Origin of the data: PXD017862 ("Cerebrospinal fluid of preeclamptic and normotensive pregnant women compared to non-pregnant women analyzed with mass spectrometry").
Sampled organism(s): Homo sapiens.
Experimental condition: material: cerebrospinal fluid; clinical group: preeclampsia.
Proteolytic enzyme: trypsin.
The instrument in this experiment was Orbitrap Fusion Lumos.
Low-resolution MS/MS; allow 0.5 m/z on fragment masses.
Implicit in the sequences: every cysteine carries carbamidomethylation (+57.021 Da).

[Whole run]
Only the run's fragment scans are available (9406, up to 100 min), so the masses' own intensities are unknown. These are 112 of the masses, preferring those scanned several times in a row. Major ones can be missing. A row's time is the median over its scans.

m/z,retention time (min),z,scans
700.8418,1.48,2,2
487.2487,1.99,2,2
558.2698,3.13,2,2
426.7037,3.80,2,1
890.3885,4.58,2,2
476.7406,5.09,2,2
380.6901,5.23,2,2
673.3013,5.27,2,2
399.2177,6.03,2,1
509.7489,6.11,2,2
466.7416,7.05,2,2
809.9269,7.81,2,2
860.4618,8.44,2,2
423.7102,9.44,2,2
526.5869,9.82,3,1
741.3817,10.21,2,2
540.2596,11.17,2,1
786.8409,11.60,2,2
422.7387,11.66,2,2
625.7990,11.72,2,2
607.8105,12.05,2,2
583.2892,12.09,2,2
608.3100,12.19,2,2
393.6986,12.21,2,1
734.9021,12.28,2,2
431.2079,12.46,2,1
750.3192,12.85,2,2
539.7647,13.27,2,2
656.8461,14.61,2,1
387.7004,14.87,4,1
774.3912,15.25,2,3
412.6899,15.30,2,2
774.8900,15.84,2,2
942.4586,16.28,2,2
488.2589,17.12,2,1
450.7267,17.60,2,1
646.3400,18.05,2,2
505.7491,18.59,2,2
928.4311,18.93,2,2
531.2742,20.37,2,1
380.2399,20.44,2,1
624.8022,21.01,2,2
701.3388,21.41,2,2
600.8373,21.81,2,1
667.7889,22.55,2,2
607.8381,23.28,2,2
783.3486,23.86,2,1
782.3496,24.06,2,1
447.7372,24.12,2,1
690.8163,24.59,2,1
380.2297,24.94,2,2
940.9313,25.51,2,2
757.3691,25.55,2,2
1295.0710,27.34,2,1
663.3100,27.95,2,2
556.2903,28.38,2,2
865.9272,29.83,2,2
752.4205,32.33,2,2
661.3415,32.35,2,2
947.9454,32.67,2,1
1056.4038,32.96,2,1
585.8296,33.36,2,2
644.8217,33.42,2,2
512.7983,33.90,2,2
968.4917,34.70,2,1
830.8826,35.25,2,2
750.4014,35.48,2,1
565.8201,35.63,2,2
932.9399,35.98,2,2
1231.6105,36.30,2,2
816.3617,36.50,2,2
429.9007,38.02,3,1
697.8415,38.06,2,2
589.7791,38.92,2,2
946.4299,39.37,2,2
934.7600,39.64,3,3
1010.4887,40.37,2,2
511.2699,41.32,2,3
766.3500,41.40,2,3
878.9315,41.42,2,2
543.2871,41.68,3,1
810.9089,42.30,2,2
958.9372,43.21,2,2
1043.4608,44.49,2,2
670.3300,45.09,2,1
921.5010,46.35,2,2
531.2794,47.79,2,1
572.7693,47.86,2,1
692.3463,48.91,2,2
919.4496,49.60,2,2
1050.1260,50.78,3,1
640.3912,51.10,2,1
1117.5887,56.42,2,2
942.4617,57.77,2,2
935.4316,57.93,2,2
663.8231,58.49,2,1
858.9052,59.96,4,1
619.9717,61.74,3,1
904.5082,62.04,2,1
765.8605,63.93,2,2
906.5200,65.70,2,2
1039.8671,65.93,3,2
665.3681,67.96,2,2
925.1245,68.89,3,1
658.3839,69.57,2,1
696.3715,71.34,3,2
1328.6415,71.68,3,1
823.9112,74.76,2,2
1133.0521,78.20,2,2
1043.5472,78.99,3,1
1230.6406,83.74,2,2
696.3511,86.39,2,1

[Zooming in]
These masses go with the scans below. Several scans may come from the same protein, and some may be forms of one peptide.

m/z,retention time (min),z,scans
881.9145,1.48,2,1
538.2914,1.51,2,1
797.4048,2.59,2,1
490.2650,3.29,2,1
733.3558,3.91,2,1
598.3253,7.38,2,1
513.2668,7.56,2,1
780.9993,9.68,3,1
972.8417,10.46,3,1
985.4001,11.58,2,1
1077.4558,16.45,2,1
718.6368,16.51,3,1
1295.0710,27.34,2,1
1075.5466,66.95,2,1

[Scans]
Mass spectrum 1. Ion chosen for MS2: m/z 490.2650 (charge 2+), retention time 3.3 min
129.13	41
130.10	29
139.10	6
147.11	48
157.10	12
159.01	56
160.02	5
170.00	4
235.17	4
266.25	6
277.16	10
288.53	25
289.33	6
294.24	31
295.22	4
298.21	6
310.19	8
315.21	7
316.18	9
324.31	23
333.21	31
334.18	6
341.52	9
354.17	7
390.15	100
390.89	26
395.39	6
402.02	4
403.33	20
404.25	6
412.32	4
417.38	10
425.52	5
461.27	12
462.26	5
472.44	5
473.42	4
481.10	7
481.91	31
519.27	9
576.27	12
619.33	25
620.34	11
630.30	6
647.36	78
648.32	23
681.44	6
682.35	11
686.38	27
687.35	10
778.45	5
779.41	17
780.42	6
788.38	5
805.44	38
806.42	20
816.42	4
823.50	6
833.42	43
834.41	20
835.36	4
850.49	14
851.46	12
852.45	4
Matches: {"RHPQGAWK": "confident"}
Source protein: Secretogranin-1 (CHGB, P05060)
Interpreted peaks: 129.13 = a1, 147.11 = y1, 159.01 = imm W, 266.25 = a2, 277.16 = b2-NH3, 294.24 = b2, 315.21 = y2-H2O, 316.18 = y2-NH3, 324.31 = b6^2, 333.21 = y2, 404.25 = y3, 412.32 = y7^2, 417.38 = b7^2, 461.27 = y4, 462.26 = y4 isotope, 519.27 = b4, 576.27 = b5, 619.33 = a6, 630.30 = b6-NH3, 647.36 = b6, 648.32 = b6 isotope, 686.38 = y6, 687.35 = y6 isotope, 816.42 = b7-NH3, 823.50 = y7, 833.42 = b7, 834.41 = b7 isotope

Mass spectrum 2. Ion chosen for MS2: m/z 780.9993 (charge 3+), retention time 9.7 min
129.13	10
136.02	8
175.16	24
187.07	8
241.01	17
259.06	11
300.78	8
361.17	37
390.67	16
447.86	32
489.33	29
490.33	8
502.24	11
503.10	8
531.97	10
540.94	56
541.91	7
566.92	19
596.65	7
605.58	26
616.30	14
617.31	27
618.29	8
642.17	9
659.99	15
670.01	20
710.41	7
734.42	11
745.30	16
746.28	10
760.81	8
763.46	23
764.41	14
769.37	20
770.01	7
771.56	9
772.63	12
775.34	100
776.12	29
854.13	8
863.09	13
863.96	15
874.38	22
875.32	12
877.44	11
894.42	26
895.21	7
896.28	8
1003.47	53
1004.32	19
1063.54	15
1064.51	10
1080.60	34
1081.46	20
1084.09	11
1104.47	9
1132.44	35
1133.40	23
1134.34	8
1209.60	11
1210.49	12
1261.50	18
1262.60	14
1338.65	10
Matches: {"SQREDEEEEEGENYQKGER": "confident"}
Source protein: Secretogranin-1 (CHGB, P05060)
Interpreted peaks: 136.02 = imm Y, 175.16 = y1, 187.07 = b3^2, 361.17 = y3, 447.86 = y7^2, 489.33 = y4, 490.33 = y4 isotope, 502.24 = b8^2, 540.94 = y9^2, 566.92 = b9^2, 605.58 = y10^2, 616.30 = b5, 617.31 = y5, 618.29 = y5 isotope, 659.99 = b11^2, 670.01 = y11^2, 734.42 = y12^2, 745.30 = b6, 746.28 = b6 isotope, 763.46 = y6-NH3, 764.41 = y6-NH3 isotope, 775.34 = precursor-H2O^3, 863.09 = b14^2, 874.38 = b7, 875.32 = b7 isotope, 877.44 = y7-NH3, 894.42 = y7, 1003.47 = b8, 1004.32 = b8 isotope, 1063.54 = y17^2 or y9-NH3, 1080.60 = y9, 1081.46 = y9 isotope, 1084.09 = b18^2, 1132.44 = b9, 1133.40 = b9 isotope, 1209.60 = y10, 1261.50 = b10, 1262.60 = b10 isotope, 1338.65 = y11

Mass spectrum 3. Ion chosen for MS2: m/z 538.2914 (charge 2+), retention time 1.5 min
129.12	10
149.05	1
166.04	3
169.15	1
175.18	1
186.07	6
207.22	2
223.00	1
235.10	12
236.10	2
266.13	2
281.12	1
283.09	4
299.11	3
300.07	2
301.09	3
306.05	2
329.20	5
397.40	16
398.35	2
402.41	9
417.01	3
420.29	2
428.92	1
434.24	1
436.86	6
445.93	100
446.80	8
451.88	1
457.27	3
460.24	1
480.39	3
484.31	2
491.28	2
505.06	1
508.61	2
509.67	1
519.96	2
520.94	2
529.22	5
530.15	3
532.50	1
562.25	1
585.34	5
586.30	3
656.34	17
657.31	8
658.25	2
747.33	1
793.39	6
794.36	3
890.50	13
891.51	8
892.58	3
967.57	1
Matches: {"GKPHAQQPGR": "confident"}
Source protein: Metabotropic glycine receptor (GPR158, Q5T848)
Interpreted peaks: 186.07 = b2, 283.09 = b3, 329.20 = y3, 397.40 = y7^2, 402.41 = b4-H2O, 445.93 = y8^2, 457.27 = y4, 491.28 = b5, 529.22 = precursor-H2O^2, 585.34 = y5, 656.34 = y6, 657.31 = y6 isotope, 793.39 = y7, 794.36 = y7 isotope, 890.50 = y8, 891.51 = y8 isotope

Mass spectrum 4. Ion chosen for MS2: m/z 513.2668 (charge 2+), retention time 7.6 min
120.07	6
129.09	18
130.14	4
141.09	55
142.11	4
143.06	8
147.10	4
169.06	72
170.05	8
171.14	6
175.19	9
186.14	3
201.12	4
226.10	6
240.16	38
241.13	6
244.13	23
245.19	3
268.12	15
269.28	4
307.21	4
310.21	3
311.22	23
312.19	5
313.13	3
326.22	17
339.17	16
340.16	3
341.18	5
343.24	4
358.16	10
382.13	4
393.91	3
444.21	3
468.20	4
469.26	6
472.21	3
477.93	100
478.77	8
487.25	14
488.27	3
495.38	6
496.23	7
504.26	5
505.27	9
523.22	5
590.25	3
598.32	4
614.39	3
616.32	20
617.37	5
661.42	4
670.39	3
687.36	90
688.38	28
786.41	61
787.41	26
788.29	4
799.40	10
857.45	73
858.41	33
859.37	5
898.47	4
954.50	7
Matches: {"APAVAEENPK": "confident"}
Source protein: Insulin-like growth factor-binding protein 6 (IGFBP6, P24592)
Interpreted peaks: 129.09 = y1-H2O, 141.09 = a2, 147.10 = y1, 169.06 = b2, 226.10 = y2-H2O, 240.16 = b3, 244.13 = y2, 311.22 = a4, 339.17 = b4, 341.18 = y3-NH3, 358.16 = y3, 469.26 = y4-H2O, 477.93 = y9^2, 487.25 = y4, 488.27 = y4 isotope, 504.26 = precursor-H2O^2, 598.32 = y5-H2O, 616.32 = y5, 617.37 = y5 isotope, 670.39 = y6-NH3, 687.36 = y6, 688.38 = y6 isotope, 786.41 = y7, 787.41 = y7 isotope, 857.45 = y8, 858.41 = y8 isotope, 954.50 = y9

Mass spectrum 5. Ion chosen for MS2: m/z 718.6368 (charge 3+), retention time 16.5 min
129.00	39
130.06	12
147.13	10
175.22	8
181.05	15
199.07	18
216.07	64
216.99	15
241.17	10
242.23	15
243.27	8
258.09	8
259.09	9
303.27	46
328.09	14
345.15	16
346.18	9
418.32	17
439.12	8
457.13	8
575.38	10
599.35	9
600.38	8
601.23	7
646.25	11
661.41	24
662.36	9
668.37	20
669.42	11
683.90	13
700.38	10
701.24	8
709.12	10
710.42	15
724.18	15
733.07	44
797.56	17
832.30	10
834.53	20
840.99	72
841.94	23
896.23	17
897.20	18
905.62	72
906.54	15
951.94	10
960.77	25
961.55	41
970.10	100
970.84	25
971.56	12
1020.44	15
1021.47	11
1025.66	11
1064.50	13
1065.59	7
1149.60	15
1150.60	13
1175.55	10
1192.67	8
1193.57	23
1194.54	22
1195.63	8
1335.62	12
Matches: {"SQEESEEGEEDATSEVDKR": "confident"}
Source protein: Secretogranin-1 (CHGB, P05060)
Interpreted peaks: 175.22 = y1, 199.07 = b2-NH3, 216.07 = b2, 303.27 = y2, 328.09 = b3-NH3, 345.15 = b3, 418.32 = y3, 457.13 = b4-NH3, 575.38 = y10^2, 646.25 = y5, 668.37 = y12^2, 733.07 = y13^2, 797.56 = y14^2, 834.53 = y7, 840.99 = y15^2, 905.62 = y8 or y16^2, 970.10 = y17^2, 1020.44 = y9, 1021.47 = y9 isotope, 1149.60 = y10, 1150.60 = y10 isotope, 1335.62 = y12

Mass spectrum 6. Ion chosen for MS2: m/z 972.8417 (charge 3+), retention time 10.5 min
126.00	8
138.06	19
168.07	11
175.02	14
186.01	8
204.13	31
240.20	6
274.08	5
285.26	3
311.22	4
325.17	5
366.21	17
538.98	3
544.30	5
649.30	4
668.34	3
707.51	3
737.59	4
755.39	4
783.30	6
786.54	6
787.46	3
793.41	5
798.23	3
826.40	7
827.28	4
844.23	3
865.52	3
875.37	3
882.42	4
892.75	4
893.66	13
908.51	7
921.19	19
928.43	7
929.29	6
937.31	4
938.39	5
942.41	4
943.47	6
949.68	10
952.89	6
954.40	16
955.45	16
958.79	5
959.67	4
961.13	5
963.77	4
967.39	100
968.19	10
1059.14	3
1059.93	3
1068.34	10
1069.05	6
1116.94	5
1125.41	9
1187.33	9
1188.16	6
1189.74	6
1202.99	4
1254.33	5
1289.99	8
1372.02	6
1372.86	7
Matches: {"APAVAEENPKESKPQAGTARPQDVNRR": "probable"}
Source protein: Insulin-like growth factor-binding protein 6 (IGFBP6, P24592)
Interpreted peaks: 175.02 = y1, 240.20 = b3, 544.30 = y4, 668.34 = b7, 955.45 = y17^2, 1068.34 = y19^2, 1125.41 = y20^2, 1187.33 = b23^2, 1189.74 = y21^2, 1254.33 = y22^2, 1289.99 = y23^2

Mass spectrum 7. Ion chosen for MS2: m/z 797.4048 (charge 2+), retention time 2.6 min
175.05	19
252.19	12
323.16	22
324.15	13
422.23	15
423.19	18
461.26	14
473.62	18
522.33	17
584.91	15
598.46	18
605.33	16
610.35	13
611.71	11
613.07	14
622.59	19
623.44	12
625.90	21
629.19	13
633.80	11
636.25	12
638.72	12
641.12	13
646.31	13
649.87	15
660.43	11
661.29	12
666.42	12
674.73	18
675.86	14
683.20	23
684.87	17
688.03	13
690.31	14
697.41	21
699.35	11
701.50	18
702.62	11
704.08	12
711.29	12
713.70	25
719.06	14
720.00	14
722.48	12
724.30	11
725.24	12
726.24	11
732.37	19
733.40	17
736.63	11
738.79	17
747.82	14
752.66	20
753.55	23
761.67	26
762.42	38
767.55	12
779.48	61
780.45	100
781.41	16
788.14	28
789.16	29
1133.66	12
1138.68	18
Matches: {"APGTEGQQQVHGEKK": "confident"}
Source protein: Protein lifeguard 2 (FAIM2, Q9BWQ8)
Interpreted peaks: 461.26 = y4, 598.46 = y5, 684.87 = y12^2, 697.41 = y6, 713.70 = y13^2, 1133.66 = b11, 1138.68 = y10

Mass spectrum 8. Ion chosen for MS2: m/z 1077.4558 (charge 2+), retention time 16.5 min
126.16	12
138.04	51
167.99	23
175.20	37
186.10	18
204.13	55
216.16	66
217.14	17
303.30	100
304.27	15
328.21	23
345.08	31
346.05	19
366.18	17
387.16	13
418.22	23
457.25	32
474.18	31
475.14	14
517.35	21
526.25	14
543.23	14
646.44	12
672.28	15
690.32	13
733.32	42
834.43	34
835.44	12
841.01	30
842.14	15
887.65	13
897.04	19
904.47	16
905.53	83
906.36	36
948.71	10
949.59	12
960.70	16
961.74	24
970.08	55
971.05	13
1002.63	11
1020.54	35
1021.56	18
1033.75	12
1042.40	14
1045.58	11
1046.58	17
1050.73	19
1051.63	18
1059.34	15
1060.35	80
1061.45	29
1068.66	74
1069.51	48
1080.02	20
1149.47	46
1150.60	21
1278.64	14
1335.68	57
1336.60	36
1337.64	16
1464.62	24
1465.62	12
Same neutral mass as scan 5, at another charge and at about the same time. The peaks in common include scan 5's y3, y5, y7, y9, y10, y12, y15^2 and y17^2.
Matches: {"SQEESEEGEEDATSEVDKR": "confident"}
Source protein: Secretogranin-1 (CHGB, P05060)
Interpreted peaks: 175.20 = y1, 216.16 = b2, 303.30 = y2, 328.21 = b3-NH3, 345.08 = b3, 418.22 = y3, 457.25 = b4-NH3, 474.18 = b4, 475.14 = b4 isotope, 517.35 = y4, 543.23 = b5-H2O, 646.44 = y5, 672.28 = b6-H2O, 690.32 = b6, 733.32 = y6, 834.43 = y7, 835.44 = y7 isotope, 841.01 = y15^2, 905.53 = y8, 906.36 = y8 isotope, 970.08 = y17^2, 1020.54 = y9, 1021.56 = y9 isotope, 1068.66 = precursor-H2O^2, 1149.47 = y10, 1150.60 = y10 isotope, 1278.64 = y11, 1335.68 = y12, 1336.60 = y12 isotope, 1464.62 = y13, 1465.62 = y13 isotope

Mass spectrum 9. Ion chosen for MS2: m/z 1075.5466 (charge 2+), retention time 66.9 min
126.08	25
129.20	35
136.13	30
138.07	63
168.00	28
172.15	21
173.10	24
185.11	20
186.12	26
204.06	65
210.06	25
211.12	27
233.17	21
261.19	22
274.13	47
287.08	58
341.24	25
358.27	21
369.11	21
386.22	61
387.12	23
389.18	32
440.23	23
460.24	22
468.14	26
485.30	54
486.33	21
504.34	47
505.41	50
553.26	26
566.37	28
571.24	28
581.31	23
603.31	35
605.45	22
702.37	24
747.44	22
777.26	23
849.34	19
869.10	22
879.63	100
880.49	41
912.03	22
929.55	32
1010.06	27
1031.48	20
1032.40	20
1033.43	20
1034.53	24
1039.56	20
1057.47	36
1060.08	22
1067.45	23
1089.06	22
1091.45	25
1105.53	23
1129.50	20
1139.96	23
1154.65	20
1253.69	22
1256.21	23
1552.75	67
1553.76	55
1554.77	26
Matches: {"NGDVVIPSDYFQIVGGSNLR": "probable"}
Source protein: Netrin receptor DCC (DCC, P43146)
Interpreted peaks: 136.13 = imm Y, 172.15 = b2, 287.08 = b3, 369.11 = b4-NH3, 386.22 = b4, 468.14 = b5-NH3, 485.30 = b5, 486.33 = b5 isotope, 581.31 = b6-NH3, 603.31 = y6, 702.37 = y7, 1253.69 = y11, 1552.75 = y14, 1553.76 = y14 isotope

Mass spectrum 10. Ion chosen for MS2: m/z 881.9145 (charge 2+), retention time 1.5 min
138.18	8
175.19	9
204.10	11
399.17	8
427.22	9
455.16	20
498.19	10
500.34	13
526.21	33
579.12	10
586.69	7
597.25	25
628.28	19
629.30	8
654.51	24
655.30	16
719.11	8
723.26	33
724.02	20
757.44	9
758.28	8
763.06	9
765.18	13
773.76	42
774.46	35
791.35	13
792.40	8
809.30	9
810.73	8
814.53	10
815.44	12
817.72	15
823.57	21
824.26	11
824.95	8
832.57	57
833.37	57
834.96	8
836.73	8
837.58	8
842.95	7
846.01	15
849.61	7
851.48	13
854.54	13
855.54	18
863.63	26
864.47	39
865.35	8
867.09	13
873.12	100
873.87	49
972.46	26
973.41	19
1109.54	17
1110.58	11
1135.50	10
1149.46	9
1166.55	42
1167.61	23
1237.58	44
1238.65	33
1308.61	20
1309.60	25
Matches: {"SETHAAGHSQEKTHSR": "confident"}
Source protein: Secretogranin-1 (CHGB, P05060)
Interpreted peaks: 175.19 = y1, 399.17 = y3, 427.22 = a4, 455.16 = b4, 498.19 = a5, 500.34 = y4, 526.21 = b5, 597.25 = b6, 628.28 = y5, 629.30 = y5 isotope, 723.26 = y13^2, 757.44 = y6, 773.76 = y14^2, 791.35 = b8, 792.40 = b8 isotope, 873.12 = precursor-H2O^2, 972.46 = y8, 973.41 = y8 isotope, 1109.54 = y9, 1110.58 = y9 isotope, 1135.50 = b11, 1166.55 = y10, 1167.61 = y10 isotope, 1237.58 = y11, 1238.65 = y11 isotope, 1308.61 = y12

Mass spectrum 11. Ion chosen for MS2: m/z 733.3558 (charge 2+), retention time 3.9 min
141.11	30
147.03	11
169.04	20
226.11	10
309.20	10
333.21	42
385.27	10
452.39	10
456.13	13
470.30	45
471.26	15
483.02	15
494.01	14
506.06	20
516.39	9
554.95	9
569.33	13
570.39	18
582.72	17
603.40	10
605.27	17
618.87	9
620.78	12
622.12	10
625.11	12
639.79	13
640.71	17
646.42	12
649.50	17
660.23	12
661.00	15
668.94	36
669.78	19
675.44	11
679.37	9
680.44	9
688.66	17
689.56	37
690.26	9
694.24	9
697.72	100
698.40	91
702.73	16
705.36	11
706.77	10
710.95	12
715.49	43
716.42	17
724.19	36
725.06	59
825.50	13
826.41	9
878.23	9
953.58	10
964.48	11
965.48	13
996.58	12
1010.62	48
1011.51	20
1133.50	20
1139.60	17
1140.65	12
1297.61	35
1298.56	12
Relative to scan 7, this peptide measures about 128.10 Da lighter. Recurring here: scan 7's b11. Moved by the same mass, divided by the ion's charge: scan 7's y4 to 333.21 (y3 here), y5 to 470.30 (y4 here), y6 to 569.33 (y5 here), y10 to 1010.62 (y9 here), y12^2 to 620.78 (y11^2 here).
Matches: {"APGTEGQQQVHGEK": "confident"}
Source protein: Protein lifeguard 2 (FAIM2, Q9BWQ8)
Interpreted peaks: 141.11 = a2, 147.03 = y1, 169.04 = b2, 226.11 = b3, 309.20 = b4-H2O, 333.21 = y3, 456.13 = b5, 470.30 = y4, 471.26 = y4 isotope, 506.06 = y9^2, 569.33 = y5, 570.39 = y10^2, 620.78 = y11^2, 649.50 = y12^2, 679.37 = y6-H2O, 680.44 = y6-NH3, 697.72 = y13^2 or y6, 724.19 = precursor-H2O^2, 825.50 = y7, 953.58 = y8, 996.58 = b10, 1010.62 = y9, 1011.51 = y9 isotope, 1133.50 = b11, 1139.60 = y10, 1140.65 = y10 isotope, 1297.61 = y12, 1298.56 = y12 isotope

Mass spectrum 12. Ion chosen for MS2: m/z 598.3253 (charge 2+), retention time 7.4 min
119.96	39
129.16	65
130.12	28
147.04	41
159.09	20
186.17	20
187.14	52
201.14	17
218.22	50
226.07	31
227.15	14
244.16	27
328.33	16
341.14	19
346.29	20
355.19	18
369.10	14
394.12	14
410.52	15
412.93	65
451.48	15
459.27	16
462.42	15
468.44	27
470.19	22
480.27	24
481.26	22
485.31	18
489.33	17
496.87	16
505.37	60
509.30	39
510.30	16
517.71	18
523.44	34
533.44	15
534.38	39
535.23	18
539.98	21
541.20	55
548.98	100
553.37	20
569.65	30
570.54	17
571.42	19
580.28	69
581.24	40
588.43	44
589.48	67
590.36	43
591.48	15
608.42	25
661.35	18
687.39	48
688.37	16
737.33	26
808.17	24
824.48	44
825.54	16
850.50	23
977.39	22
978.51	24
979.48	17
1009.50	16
Matches: {"VSGQHVEIQAK": "confident"}
Source protein: Repulsive guidance molecule A (RGMA, Q96B86)
Interpreted peaks: 129.16 = y1-H2O, 147.04 = y1, 159.09 = a2, 187.14 = b2, 201.14 = y2-NH3, 218.22 = y2, 226.07 = b3-H2O, 244.16 = b3, 346.29 = y3, 355.19 = b4-NH3, 412.93 = y7^2, 459.27 = y4, 505.37 = y9^2, 509.30 = b5, 510.30 = b5 isotope, 548.98 = y10^2, 588.43 = y5, 589.48 = precursor-H2O^2, 608.42 = b6, 687.39 = y6, 688.37 = y6 isotope, 737.33 = b7, 824.48 = y7, 825.54 = y7 isotope, 850.50 = b8, 978.51 = b9, 979.48 = b9 isotope, 1009.50 = y9

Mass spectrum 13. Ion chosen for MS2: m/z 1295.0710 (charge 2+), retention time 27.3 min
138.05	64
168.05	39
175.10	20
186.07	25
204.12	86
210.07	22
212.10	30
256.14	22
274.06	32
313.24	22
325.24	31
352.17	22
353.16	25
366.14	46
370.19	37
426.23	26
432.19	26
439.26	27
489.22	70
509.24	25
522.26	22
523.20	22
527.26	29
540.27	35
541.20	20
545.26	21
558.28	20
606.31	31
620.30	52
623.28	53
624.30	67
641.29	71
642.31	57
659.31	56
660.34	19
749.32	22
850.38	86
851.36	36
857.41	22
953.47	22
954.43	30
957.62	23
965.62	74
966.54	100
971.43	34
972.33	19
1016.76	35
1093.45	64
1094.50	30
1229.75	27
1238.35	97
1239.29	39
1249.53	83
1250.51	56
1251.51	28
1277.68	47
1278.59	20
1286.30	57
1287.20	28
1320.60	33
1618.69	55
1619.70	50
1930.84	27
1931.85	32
Matches: {"NPGTSTTPSQPNSAGVQDTEMGPCR": "confident"}
Source protein: Insulin-like growth factor-binding protein 6 (IGFBP6, P24592)
Interpreted peaks: 175.10 = y1, 212.10 = b2, 352.17 = b4-H2O, 353.16 = b4-NH3, 370.19 = b4, 432.19 = y3, 439.26 = b5-H2O, 489.22 = y4, 540.27 = b6-H2O, 558.28 = b6, 620.30 = y5, 641.29 = b7-H2O, 659.31 = b7, 660.34 = b7 isotope, 749.32 = y6, 850.38 = y7, 851.36 = y7 isotope, 953.47 = b10-H2O, 954.43 = b10-NH3, 971.43 = b10, 972.33 = b10 isotope, 1016.76 = y19^2, 1093.45 = y9, 1094.50 = y9 isotope, 1238.35 = y24^2, 1249.53 = y11, 1250.51 = y11 isotope, 1286.30 = precursor-H2O^2, 1320.60 = y12, 1618.69 = y15, 1619.70 = y15 isotope, 1930.84 = y18, 1931.85 = y18 isotope

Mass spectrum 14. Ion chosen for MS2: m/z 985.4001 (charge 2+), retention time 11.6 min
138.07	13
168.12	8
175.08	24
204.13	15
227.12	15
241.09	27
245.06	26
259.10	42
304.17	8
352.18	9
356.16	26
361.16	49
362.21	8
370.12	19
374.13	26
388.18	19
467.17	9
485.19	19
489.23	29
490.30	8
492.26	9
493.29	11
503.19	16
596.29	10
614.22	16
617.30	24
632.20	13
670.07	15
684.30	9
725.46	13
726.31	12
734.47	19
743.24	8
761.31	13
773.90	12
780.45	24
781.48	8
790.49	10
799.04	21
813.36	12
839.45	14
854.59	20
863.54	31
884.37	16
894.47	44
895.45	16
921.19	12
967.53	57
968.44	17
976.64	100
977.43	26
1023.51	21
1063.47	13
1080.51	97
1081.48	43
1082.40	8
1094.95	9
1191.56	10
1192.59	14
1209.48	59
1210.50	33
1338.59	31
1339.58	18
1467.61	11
Against scan 2, this peptide measures about 371.19 Da lighter. Recurring here: that scan's y4, y5, y7, y9, y10, y11, y11^2 and y12^2. Moved by the same mass: scan 2's b5 to 245.06 (b2 here), b6 to 374.13 (b3 here), b7 to 503.19 (b4 here), b8 to 632.20 (b5 here), b9 to 761.31 (b6 here).
Matches: {"EDEEEEEGENYQKGER": "confident"}
Source protein: Secretogranin-1 (CHGB, P05060)
Interpreted peaks: 175.08 = y1, 227.12 = b2-H2O, 245.06 = b2, 304.17 = y2, 356.16 = b3-H2O, 361.16 = y3, 362.21 = y3 isotope, 374.13 = b3, 485.19 = b4-H2O, 489.23 = y4, 490.30 = y4 isotope, 503.19 = b4, 614.22 = b5-H2O, 617.30 = y5, 632.20 = b5, 670.07 = y11^2, 734.47 = y12^2, 743.24 = b6-H2O, 761.31 = b6, 780.45 = y6, 781.48 = y6 isotope, 799.04 = y13^2, 863.54 = y14^2, 894.47 = y7, 895.45 = y7 isotope, 976.64 = precursor-H2O^2, 1023.51 = y8, 1063.47 = y9-NH3, 1080.51 = y9, 1081.48 = y9 isotope, 1191.56 = y10-H2O, 1209.48 = y10, 1210.50 = y10 isotope, 1338.59 = y11, 1339.58 = y11 isotope, 1467.61 = y12

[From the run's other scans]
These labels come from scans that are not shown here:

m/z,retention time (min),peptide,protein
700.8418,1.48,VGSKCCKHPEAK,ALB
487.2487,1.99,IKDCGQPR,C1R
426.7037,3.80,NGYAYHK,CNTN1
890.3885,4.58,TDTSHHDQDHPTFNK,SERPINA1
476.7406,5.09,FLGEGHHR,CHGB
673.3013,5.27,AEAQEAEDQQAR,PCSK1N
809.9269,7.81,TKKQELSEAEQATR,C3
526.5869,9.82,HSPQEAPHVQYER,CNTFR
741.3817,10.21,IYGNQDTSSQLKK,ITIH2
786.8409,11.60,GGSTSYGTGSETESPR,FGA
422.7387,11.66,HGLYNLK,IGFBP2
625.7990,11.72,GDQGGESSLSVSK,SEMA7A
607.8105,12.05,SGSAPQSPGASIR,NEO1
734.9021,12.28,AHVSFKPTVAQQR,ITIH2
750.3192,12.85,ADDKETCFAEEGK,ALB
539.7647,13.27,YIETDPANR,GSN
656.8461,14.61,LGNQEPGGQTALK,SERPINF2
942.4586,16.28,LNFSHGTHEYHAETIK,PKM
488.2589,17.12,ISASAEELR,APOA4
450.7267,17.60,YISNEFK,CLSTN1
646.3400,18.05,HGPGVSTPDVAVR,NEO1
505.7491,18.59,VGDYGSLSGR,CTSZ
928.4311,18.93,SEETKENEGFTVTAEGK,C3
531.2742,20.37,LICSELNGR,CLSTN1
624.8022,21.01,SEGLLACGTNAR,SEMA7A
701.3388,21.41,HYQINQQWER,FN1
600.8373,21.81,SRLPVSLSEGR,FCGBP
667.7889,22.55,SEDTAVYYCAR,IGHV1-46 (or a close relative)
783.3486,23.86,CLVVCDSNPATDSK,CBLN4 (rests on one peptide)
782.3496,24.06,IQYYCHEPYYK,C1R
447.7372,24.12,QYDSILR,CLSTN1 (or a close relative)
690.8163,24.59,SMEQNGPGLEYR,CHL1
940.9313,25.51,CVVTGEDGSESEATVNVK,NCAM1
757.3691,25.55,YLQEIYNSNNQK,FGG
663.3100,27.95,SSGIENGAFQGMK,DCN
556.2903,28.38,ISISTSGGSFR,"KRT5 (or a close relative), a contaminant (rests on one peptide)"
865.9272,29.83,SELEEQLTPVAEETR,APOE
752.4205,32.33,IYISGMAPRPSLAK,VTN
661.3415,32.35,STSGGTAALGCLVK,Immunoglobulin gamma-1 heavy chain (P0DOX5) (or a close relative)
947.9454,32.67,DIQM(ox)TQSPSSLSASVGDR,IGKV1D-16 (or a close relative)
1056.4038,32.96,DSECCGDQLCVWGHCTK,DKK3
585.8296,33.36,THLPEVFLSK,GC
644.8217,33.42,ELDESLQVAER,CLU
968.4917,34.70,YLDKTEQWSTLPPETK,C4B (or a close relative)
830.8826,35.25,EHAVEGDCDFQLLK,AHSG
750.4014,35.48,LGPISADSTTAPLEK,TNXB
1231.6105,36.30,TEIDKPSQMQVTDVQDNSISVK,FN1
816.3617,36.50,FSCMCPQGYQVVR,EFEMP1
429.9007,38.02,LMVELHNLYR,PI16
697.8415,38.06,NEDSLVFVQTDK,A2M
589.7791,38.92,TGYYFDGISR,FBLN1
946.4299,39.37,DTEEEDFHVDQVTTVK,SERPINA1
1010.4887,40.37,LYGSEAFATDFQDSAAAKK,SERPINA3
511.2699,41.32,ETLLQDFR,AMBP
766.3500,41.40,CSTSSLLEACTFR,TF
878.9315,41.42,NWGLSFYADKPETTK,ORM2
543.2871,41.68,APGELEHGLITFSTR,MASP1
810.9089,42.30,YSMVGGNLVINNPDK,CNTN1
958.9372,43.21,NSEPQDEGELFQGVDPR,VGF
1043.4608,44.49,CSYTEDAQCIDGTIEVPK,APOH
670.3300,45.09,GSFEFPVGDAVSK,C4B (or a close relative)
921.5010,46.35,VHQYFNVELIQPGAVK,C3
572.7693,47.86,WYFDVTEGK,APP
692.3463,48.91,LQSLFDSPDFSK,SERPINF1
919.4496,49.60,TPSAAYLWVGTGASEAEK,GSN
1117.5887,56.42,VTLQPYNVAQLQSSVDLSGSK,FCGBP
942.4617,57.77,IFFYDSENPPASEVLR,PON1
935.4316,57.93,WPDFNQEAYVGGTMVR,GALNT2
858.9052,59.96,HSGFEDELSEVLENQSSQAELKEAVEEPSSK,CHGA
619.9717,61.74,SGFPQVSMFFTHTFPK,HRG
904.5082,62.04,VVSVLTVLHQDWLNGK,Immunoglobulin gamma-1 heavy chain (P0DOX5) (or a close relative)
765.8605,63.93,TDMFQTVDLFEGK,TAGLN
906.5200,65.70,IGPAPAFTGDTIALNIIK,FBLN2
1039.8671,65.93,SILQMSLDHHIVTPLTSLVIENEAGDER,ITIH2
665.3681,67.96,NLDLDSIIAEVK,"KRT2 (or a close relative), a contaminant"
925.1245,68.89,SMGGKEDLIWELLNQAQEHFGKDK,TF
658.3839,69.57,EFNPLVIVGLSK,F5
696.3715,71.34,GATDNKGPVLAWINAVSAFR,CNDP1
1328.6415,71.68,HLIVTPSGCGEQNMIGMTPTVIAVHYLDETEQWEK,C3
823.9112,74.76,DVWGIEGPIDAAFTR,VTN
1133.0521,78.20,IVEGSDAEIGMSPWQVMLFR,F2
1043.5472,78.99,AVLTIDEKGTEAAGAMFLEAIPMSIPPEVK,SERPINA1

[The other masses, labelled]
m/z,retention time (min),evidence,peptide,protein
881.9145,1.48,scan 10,SETHAAGHSQEKTHSR,CHGB
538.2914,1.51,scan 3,GKPHAQQPGR,GPR158
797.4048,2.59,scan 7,APGTEGQQQVHGEKK,FAIM2
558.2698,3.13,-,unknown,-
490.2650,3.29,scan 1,RHPQGAWK,CHGB
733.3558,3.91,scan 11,APGTEGQQQVHGEK,FAIM2
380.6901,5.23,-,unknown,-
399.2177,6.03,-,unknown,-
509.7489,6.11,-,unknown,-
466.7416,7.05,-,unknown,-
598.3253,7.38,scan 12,VSGQHVEIQAK,RGMA
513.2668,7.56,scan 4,APAVAEENPK,IGFBP6
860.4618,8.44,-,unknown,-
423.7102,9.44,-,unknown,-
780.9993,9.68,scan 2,SQREDEEEEEGENYQKGER,CHGB
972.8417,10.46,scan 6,APAVAEENPKESKPQAGTARPQDVNRR,IGFBP6
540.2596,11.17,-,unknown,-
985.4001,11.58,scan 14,EDEEEEEGENYQKGER,CHGB
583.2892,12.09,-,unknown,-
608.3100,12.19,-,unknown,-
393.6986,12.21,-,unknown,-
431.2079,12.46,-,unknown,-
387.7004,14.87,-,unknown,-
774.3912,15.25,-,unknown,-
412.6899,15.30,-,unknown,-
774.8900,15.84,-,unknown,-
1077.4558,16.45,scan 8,SQEESEEGEEDATSEVDKR,CHGB
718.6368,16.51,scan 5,SQEESEEGEEDATSEVDKR,CHGB
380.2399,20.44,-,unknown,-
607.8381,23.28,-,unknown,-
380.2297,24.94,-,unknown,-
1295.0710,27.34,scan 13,NPGTSTTPSQPNSAGVQDTEMGPCR,IGFBP6
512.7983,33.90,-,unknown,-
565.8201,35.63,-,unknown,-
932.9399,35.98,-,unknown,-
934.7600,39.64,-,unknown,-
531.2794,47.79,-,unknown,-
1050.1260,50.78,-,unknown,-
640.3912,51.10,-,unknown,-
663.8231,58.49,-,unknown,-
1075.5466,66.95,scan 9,NGDVVIPSDYFQIVGGSNLR,DCC
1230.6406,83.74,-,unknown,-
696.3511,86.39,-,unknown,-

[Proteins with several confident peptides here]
- Scans 1, 2, 5, 8, 10 and 14: 5 peptides of Secretogranin-1 (CHGB, P05060). These scans cover residues 160-178, 217-232, 259-277 and 458-465 of its 677 residues.
- Scans 4, 6 and 13: 3 peptides of Insulin-like growth factor-binding protein 6 (IGFBP6, P24592). These scans cover residues 109-135 and 140-164 of its 240 residues.
- Scans 7 and 11: 2 peptides of Protein lifeguard 2 (FAIM2, Q9BWQ8). These scans cover residues 12-26 of its 316 residues.